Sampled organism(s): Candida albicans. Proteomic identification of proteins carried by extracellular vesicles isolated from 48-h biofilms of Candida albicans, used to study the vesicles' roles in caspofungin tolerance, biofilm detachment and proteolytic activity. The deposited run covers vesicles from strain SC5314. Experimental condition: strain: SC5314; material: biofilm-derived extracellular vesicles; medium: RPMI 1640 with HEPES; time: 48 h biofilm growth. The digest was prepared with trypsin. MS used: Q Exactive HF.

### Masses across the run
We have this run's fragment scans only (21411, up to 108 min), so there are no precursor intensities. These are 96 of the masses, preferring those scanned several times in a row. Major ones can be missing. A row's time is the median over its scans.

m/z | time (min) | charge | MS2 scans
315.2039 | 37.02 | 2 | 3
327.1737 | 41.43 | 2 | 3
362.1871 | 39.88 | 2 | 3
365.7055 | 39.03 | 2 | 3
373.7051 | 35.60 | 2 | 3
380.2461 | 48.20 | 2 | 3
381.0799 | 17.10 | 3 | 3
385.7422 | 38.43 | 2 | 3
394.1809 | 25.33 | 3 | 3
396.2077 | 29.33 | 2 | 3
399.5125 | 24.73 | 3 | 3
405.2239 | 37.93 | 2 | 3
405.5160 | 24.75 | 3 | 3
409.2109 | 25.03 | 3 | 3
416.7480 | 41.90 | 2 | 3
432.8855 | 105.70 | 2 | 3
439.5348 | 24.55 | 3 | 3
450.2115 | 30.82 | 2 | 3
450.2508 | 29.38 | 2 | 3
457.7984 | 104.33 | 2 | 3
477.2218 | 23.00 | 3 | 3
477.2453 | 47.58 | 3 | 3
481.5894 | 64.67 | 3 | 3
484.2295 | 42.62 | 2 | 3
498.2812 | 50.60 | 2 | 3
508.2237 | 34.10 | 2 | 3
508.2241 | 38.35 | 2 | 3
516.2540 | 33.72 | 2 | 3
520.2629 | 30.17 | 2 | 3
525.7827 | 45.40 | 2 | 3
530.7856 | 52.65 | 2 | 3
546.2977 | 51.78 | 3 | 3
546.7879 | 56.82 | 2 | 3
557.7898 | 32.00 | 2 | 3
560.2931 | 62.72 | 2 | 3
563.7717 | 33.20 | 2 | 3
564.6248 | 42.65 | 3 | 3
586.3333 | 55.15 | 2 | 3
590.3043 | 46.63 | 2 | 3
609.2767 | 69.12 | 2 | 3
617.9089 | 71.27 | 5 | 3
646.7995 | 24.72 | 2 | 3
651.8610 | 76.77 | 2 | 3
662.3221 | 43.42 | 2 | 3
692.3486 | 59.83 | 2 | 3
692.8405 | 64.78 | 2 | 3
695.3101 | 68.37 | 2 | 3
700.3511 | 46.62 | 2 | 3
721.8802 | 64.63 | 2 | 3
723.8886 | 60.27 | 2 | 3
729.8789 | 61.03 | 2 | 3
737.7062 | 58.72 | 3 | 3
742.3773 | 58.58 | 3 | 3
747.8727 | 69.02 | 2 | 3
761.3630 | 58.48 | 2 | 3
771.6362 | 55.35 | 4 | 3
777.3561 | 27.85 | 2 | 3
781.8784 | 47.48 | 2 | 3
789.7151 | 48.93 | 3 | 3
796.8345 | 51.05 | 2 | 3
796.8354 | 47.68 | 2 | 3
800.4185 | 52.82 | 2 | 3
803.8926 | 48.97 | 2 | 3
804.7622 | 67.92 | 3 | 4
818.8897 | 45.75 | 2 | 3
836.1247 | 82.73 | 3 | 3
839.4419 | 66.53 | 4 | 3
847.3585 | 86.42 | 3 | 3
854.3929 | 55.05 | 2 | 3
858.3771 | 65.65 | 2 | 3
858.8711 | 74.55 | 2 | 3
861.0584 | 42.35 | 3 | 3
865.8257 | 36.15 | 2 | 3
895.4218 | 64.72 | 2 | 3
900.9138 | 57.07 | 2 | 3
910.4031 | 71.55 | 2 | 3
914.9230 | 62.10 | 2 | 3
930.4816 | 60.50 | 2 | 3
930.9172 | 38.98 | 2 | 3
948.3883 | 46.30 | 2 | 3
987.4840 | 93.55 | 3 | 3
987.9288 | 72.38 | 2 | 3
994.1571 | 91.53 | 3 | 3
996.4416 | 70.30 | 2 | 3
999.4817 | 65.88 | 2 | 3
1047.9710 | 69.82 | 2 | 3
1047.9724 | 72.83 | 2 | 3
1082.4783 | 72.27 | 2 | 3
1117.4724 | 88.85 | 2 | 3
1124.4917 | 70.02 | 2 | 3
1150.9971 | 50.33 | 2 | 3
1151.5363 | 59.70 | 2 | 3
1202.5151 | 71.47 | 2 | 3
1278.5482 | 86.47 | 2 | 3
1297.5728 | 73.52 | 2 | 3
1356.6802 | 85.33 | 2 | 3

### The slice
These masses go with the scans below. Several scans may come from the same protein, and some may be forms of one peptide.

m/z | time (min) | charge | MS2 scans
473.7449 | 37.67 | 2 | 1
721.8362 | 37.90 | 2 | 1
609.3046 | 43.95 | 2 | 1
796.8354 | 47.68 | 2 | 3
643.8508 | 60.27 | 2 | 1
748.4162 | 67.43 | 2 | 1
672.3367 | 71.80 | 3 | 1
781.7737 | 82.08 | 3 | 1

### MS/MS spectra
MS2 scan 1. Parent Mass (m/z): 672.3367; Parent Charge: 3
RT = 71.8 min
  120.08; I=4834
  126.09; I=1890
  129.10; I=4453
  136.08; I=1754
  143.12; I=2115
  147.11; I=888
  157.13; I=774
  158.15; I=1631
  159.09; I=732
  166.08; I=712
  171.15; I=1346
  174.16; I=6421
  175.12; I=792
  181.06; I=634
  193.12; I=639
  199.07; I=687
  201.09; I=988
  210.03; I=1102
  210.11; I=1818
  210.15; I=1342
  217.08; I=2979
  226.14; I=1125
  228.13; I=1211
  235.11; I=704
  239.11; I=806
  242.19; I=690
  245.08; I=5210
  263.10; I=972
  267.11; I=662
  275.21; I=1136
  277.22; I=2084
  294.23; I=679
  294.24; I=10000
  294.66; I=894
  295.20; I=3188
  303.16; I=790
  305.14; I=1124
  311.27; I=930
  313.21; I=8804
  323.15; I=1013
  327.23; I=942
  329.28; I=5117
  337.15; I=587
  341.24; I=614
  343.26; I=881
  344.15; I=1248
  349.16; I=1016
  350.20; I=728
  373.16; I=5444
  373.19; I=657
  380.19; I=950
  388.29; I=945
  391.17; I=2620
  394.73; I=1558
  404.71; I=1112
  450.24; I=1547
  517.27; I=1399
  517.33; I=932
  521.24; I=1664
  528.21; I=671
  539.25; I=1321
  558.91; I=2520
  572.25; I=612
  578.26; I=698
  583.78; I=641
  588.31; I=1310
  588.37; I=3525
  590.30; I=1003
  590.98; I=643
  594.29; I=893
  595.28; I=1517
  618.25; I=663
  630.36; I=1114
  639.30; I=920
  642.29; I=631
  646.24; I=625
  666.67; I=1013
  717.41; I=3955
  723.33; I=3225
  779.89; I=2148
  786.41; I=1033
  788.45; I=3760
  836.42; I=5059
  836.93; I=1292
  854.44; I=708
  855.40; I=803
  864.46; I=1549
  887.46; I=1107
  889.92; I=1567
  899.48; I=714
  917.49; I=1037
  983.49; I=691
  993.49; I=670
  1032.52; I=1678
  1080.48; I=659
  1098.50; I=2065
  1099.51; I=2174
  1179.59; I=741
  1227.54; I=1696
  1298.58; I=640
Assigned peaks: 147.11 is y1 +K | 275.21 is y2 +K | 388.29 is y3 +L | 517.33 is y4 +E | 588.37 is y5 +A | 717.41 is y6 +E | 788.45 is y7 +A | 394.73 is y7^2 | 917.49 is y8 +E | 1032.52 is y9 +D | 1179.59 is y10 +F | 590.30 is y10^2 | 779.89 is y13^2 +HEI | 590.98 is y15^3 +VL | 245.08 is b2 +DE | 344.15 is b3 +V | 594.29 is b5 +LH | 723.33 is b6 +E | 836.42 is b7 +I | 983.49 is b8 +F | 1098.50 is b9 +D | 1227.54 is b10 +E | 1298.58 is b11 +A | 129.10 is y1-H2O | 350.20 is y6-H2O^2 | 899.48 is y8-H2O | 450.24 is y8-H2O^2 | 217.08 is a2 | 380.19 is LHE internal | 120.08 is Imm-F | 1099.51 is b9+i
Proposed peptide: DEVLHEIFDEAEAELKK
Reliability: 99%
From: V-type proton ATPase subunit E (VMA4, O94072)

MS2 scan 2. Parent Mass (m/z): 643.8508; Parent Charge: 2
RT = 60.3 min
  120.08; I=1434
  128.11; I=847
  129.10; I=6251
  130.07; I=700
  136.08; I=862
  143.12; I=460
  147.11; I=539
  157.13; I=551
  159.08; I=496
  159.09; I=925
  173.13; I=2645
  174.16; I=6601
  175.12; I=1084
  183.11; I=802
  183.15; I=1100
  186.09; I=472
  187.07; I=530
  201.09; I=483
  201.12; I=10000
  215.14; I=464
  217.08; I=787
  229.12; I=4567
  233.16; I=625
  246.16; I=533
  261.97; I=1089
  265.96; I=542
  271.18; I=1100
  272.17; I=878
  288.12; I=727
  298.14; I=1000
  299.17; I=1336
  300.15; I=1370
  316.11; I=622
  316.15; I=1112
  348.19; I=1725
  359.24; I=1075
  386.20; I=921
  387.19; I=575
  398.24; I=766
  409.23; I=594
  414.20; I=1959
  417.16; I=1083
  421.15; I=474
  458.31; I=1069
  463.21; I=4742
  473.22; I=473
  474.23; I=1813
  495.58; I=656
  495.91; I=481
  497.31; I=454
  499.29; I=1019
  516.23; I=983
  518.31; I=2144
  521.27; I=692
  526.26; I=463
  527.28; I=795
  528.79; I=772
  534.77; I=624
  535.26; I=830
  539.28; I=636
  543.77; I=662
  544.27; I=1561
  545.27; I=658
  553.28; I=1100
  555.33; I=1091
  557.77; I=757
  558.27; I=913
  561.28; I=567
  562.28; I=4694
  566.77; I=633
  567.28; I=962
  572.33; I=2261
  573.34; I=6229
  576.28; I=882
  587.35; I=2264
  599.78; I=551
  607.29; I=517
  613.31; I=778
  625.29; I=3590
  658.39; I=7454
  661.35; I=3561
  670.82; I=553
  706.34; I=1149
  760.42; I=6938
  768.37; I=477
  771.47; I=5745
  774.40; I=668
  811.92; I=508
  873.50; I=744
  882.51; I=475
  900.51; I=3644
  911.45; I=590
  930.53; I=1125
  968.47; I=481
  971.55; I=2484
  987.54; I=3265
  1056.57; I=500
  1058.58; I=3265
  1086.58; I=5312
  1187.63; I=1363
Assigned peaks: 147.11 is y1 +K | 348.19 is y4 +GSG | 463.21 is y5 +N[+0.9840] | 562.28 is y6 +V | 661.35 is y7 +V | 760.42 is y8 +V | 873.50 is y9 +I | 930.53 is y10 +G | 987.54 is y11 +G | 1058.58 is y12 +A | 229.12 is b2 +DI | 300.15 is b3 +A | 414.20 is b5 +GG | 527.28 is b6 +I | 129.10 is y1-H2O | 544.27 is y6-H2O | 201.12 is a2 | 386.20 is a5 | 499.29 is a6 | 186.09 is AGG internal | 299.17 is IAGG internal
Proposed peptide: DIAGGIVVVN[+0.9840]GSGK
Reliability: 99%
From: V-type proton ATPase subunit E (VMA4, O94072)

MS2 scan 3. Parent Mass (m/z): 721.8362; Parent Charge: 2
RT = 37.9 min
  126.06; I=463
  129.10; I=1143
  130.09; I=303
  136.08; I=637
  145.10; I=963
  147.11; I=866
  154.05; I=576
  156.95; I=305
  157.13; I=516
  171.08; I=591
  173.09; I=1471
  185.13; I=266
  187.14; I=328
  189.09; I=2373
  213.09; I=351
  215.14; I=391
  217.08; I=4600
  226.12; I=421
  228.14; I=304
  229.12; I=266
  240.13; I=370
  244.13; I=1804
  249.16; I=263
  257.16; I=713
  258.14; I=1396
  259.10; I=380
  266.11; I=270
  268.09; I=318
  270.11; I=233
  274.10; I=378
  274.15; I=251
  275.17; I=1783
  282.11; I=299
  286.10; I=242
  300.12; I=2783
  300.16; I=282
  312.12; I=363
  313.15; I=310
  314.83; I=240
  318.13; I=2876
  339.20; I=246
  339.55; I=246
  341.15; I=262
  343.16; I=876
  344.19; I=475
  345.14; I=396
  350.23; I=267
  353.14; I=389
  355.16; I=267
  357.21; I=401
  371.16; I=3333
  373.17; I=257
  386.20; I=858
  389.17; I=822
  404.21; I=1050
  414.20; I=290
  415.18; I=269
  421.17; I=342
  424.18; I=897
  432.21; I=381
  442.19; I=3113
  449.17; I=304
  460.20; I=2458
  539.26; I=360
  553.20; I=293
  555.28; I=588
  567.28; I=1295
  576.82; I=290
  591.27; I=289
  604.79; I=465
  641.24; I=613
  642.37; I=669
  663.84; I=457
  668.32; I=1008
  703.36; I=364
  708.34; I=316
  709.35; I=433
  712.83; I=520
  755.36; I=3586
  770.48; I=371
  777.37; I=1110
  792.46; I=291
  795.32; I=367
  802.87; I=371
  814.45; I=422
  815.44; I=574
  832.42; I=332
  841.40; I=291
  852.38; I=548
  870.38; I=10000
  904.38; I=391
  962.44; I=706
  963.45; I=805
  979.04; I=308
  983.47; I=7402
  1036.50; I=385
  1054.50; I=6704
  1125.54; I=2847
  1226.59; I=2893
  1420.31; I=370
Assigned peaks: 147.11 is y1 +K | 275.17 is y2 +Q | 404.21 is y3 +E | 567.28 is y4 +Y | 668.32 is y5 +T | 755.36 is y6 +S | 870.38 is y7 +D | 983.47 is y8 +I | 1054.50 is y9 +A | 1125.54 is y10 +A | 1226.59 is y11 +T | 217.08 is b2 +SE | 318.13 is b3 +T | 389.17 is b4 +A | 460.20 is b5 +A | 129.10 is y1-H2O | 130.09 is y1-NH3 | 257.16 is y2-H2O | 258.14 is y2-NH3 | 386.20 is y3-H2O | 852.38 is y7-H2O | 1036.50 is y9-H2O | 604.79 is y11-H2O^2 | 300.12 is b3-H2O | 371.16 is b4-H2O | 442.19 is b5-H2O | 555.28 is b6-H2O | 189.09 is a2 | 432.21 is a5 | 712.83 is prec-H2O^2 | 145.10 is TA-CO internal | 157.13 is AI-CO internal | 173.09 is TA internal | 185.13 is AI internal | 226.12 is TAA-H2O internal | 229.12 is ID internal | 244.13 is TAA internal | 300.16 is AID internal | 357.21 is TAAI internal | 373.17 is ETAA internal | 421.17 is YEQ internal | 136.08 is Imm-Y
Proposed peptide: SETAAIDSTYEQK
Reliability: 99%
From: V-type proton ATPase subunit E (VMA4, O94072)

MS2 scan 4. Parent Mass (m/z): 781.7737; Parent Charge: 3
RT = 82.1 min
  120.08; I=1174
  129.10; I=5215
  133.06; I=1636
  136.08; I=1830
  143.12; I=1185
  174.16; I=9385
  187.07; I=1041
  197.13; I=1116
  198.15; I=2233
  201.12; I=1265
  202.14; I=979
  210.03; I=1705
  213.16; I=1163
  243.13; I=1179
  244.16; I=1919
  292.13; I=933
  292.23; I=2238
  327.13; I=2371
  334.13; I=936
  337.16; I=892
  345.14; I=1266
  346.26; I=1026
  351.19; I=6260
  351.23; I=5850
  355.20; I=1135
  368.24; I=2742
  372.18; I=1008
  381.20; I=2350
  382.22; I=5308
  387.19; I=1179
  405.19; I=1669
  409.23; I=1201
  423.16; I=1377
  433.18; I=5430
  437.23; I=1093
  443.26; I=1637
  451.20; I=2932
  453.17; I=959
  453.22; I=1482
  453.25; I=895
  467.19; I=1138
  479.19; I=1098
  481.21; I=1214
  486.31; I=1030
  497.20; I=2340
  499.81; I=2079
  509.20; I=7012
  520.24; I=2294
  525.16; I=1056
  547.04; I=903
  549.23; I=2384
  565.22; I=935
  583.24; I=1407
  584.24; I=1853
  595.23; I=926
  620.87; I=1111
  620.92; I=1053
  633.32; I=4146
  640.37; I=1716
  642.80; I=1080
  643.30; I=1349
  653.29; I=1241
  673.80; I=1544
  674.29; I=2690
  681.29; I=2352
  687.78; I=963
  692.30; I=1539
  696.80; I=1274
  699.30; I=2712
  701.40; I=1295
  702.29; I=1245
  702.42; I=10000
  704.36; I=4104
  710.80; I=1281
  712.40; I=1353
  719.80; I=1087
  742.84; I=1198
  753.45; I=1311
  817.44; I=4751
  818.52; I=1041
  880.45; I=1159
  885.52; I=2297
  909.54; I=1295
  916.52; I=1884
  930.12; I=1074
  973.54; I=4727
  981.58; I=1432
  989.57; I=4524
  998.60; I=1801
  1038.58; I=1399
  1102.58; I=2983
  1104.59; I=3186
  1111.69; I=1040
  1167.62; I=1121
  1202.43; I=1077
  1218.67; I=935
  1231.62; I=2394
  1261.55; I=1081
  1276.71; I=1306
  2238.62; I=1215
Assigned peaks: 244.16 is y2 +PK | 520.24 is y4 +M[+15.9949]E | 633.32 is y5 +L | 704.36 is y6 +A | 817.44 is y7 +L | 409.23 is y7^2 | 916.52 is y8 +V | 973.54 is y9 +G | 1102.58 is y10 +E | 1231.62 is y11 +E | 292.13 is b2 +QY | 885.52 is b8 | 443.26 is b8^2 | 998.60 is b9 +L | 499.81 is b9^2 | 1111.69 is b10 +I | 620.87 is b11^2 +E | 129.10 is y1-H2O | 355.20 is y3-H2O | 640.37 is y6-CH4SO | 753.45 is y7-CH4SO | 909.54 is y9-CH4SO | 1038.58 is y10-CH4SO | 1167.62 is y11-CH4SO | 712.40 is b6-NH3 | 981.58 is b9-NH3 | 372.18 is IEE internal | 136.08 is Imm-Y
Proposed peptide: QYKPVLVGLIEEGVLALM[+15.9949]EPK at M+1
Reliability: 99%
From: V-type proton ATPase subunit E (VMA4, O94072)

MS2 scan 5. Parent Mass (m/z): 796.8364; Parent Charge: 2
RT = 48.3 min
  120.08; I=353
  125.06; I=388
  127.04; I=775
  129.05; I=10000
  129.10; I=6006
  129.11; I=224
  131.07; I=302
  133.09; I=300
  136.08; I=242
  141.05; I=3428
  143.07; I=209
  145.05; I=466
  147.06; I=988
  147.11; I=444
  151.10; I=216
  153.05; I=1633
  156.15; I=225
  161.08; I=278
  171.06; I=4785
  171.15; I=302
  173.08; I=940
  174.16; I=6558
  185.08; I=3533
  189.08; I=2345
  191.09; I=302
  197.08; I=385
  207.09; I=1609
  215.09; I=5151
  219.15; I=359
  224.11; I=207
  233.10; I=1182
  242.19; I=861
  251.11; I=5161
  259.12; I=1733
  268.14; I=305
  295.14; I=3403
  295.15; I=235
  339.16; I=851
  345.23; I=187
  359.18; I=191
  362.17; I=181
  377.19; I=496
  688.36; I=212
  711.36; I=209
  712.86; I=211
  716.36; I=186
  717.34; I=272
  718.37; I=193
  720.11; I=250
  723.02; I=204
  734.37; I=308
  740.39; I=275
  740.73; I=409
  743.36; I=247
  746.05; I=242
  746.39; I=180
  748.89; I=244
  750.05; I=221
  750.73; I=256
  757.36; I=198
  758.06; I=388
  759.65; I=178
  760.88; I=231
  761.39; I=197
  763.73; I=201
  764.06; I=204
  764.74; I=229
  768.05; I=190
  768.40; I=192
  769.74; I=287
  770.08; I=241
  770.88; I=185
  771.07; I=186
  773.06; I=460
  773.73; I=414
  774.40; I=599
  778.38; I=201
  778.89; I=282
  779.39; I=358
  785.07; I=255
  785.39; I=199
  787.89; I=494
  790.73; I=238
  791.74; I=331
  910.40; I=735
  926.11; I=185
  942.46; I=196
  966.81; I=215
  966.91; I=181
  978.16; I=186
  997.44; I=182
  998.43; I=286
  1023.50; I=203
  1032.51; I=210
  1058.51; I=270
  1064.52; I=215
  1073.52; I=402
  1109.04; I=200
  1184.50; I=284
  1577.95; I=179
Assigned peaks: no ion series assigned
Proposed peptide: no peptide assigned

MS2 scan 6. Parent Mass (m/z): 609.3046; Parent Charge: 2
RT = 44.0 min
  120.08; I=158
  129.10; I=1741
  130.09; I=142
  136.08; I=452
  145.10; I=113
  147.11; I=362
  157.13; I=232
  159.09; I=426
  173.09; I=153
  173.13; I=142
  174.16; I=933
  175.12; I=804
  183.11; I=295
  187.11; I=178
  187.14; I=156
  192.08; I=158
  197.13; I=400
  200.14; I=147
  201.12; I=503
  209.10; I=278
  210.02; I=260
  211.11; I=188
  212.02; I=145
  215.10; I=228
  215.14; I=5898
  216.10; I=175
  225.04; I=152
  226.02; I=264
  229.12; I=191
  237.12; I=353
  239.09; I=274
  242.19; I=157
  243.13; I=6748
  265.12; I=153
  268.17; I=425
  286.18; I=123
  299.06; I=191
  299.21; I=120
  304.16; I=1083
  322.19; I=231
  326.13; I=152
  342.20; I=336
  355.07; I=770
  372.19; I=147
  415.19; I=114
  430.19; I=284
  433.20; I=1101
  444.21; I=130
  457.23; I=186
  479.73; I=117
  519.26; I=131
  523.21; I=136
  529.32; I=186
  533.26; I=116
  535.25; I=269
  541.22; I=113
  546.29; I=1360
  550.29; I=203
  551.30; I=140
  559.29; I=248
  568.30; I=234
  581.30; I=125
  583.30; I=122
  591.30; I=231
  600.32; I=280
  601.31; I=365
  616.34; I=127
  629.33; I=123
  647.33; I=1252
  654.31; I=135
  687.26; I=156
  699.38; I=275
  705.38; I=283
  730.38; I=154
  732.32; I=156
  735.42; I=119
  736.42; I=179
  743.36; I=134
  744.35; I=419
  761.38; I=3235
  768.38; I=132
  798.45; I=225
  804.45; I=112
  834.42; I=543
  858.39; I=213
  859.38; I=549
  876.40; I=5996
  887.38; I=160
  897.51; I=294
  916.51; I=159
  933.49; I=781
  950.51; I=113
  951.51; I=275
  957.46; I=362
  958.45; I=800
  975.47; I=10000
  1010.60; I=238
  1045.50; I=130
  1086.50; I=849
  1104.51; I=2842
Assigned peaks: 175.12 is y1 +R | 304.16 is y2 +E | 433.20 is y3 +E | 546.29 is y4 +L | 647.33 is y5 +T | 761.38 is y6 +N | 876.40 is y7 +D | 975.47 is y8 +V | 1104.51 is y9 +E | 243.13 is b2 +IE | 342.20 is b3 +V | 457.23 is b4 +D | 415.19 is y3-H2O | 629.33 is y5-H2O | 743.36 is y6-H2O | 744.35 is y6-NH3 | 372.19 is y6-H2O^2 | 858.39 is y7-H2O | 859.38 is y7-NH3 | 430.19 is y7-NH3^2 | 957.46 is y8-H2O | 958.45 is y8-NH3 | 479.73 is y8-NH3^2 | 1086.50 is y9-H2O | 654.31 is b6-H2O | 215.14 is a2 | 187.11 is VD-CO internal | 201.12 is EV-CO internal | 211.11 is EV-H2O internal | 215.10 is VD internal | 216.10 is NT internal | 229.12 is EV internal | 444.21 is DNTL internal
Proposed peptide: IEVDNTLEER
Reliability: 99%
From: V-type proton ATPase subunit E (VMA4, O94072)
Apparently also in the isolation window: AHLVVPNLEAR, charge 2, m/z 609.85; its peaks: 209.10 is b2 | 322.19 is b3 | 699.38 is y6 | 798.45 is y7 | 897.51 is y8 | 1010.60 is y9

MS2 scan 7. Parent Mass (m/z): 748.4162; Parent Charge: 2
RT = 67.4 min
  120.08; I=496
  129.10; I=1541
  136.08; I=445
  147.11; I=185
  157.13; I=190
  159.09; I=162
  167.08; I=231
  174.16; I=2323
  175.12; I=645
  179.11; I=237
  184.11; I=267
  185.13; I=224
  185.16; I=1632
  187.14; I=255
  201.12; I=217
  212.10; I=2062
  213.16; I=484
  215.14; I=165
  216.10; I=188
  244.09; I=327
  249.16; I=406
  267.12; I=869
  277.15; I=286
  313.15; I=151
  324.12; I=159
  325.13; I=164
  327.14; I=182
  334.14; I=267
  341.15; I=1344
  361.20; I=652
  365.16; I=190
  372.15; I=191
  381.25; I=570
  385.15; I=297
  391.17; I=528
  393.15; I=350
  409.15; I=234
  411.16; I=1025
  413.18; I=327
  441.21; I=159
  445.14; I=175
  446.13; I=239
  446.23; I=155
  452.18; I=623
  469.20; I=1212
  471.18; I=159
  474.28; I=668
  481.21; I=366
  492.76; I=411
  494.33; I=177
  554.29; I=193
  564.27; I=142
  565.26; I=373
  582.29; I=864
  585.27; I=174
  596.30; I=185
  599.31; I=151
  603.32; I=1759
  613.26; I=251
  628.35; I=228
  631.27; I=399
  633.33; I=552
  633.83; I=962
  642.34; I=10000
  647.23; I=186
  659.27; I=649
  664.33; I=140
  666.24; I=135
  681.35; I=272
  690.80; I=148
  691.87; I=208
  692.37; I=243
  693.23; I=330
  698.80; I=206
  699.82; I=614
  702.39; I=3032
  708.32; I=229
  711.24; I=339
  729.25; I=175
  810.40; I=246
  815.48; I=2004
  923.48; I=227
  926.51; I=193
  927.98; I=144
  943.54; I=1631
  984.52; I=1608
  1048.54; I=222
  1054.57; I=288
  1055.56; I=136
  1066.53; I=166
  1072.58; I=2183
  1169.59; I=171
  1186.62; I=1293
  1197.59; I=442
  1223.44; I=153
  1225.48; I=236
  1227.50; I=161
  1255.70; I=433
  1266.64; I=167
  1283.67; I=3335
Assigned peaks: 175.12 is y1 +R | 361.20 is y2 +W | 474.28 is y3 +L | 603.32 is y4 +E | 702.39 is y5 +V | 815.48 is y6 +I | 943.54 is y7 +Q | 1072.58 is y8 +E | 1186.62 is y9 +N | 1283.67 is y10 +P | 642.34 is y10^2 | 691.87 is y11^2 +V | 213.16 is b2 +LV | 681.35 is b6 | 926.51 is y7-NH3 | 1054.57 is y8-H2O | 1055.56 is y8-NH3 | 1169.59 is y9-NH3 | 1266.64 is y10-NH3 | 633.33 is y10-H2O^2 | 633.83 is y10-NH3^2 | 664.33 is b6-NH3 | 185.16 is a2 | 184.11 is PN-CO internal | 212.10 is PN internal | 216.10 is NE-CO internal | 244.09 is NE internal | 341.15 is PNE internal | 372.15 is NEQ internal | 469.20 is PNEQ internal | 582.29 is PNEQI internal | 159.09 is Imm-W | 692.37 is y11^2+i
Proposed peptide: LVPNEQIVELWR
Reliability: 99%
From: Aha1p (AHA1, A0A1D8PU72)

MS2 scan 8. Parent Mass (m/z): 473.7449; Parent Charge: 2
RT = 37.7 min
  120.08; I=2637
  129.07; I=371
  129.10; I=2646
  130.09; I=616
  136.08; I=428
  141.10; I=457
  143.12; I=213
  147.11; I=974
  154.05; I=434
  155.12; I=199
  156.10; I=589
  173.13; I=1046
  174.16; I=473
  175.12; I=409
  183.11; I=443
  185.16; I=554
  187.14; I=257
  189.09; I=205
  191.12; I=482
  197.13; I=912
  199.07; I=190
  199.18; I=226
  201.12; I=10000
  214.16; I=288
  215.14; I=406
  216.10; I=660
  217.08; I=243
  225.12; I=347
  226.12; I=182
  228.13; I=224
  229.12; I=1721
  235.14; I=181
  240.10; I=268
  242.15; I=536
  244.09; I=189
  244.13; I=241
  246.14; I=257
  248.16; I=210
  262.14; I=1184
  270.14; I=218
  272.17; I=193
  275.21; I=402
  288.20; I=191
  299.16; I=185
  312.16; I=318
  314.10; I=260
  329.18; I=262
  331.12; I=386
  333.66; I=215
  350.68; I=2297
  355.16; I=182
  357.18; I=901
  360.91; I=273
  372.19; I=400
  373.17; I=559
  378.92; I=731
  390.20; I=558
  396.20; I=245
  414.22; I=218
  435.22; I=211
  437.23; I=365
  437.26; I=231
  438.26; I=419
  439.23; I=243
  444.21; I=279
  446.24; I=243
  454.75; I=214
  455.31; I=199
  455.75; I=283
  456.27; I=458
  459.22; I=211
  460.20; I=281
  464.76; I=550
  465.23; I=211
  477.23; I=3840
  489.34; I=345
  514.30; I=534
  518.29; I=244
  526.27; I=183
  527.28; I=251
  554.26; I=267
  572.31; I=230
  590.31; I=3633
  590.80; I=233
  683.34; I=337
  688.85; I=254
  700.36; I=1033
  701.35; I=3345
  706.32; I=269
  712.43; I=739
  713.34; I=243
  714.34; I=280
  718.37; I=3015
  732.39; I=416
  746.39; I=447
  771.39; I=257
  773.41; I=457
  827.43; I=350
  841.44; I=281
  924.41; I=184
Assigned peaks: 147.11 is y1 +K | 262.14 is y2 +D | 390.20 is y3 +Q | 477.23 is y4 +S | 590.31 is y5 +L | 718.37 is y6 +Q | 229.12 is b2 +DI | 357.18 is b3 +Q | 129.10 is y1-H2O | 130.09 is y1-NH3 | 244.13 is y2-H2O | 372.19 is y3-H2O | 373.17 is y3-NH3 | 459.22 is y4-H2O | 460.20 is y4-NH3 | 572.31 is y5-H2O | 700.36 is y6-H2O | 701.35 is y6-NH3 | 350.68 is y6-H2O^2 | 201.12 is a2 | 329.18 is a3 | 465.23 is prec-NH3^2 | 214.16 is IQ-CO internal | 216.10 is SQ internal | 242.15 is IQ internal | 244.09 is QD internal | 331.12 is SQD internal | 444.21 is LSQD internal
Proposed peptide: DIQLSQDK
Reliability: 98%
From: Aha1p (AHA1, A0A1D8PU72)

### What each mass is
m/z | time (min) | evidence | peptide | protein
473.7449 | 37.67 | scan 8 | DIQLSQDK | AHA1
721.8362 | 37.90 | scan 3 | SETAAIDSTYEQK | VMA4
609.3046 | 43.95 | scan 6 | IEVDNTLEER | VMA4
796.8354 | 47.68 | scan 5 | unassigned | -
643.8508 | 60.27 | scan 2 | DIAGGIVVVN[+0.9840]GSGK | VMA4
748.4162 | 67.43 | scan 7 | LVPNEQIVELWR | AHA1
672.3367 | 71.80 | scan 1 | DEVLHEIFDEAEAELKK | VMA4
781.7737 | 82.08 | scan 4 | QYKPVLVGLIEEGVLALM[+15.9949]EPK at M+1 | VMA4

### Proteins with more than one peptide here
- Scans 1, 2, 3, 4 and 6: 5 peptides of V-type proton ATPase subunit E (VMA4, O94072). These scans cover residues 48-60, 88-104, 111-131 and 176-199 of its 226 residues.
- Scans 7 and 8: 2 peptides of Aha1p (AHA1, A0A1D8PU72). These scans cover residues 147-154 and 273-284 of its 346 residues.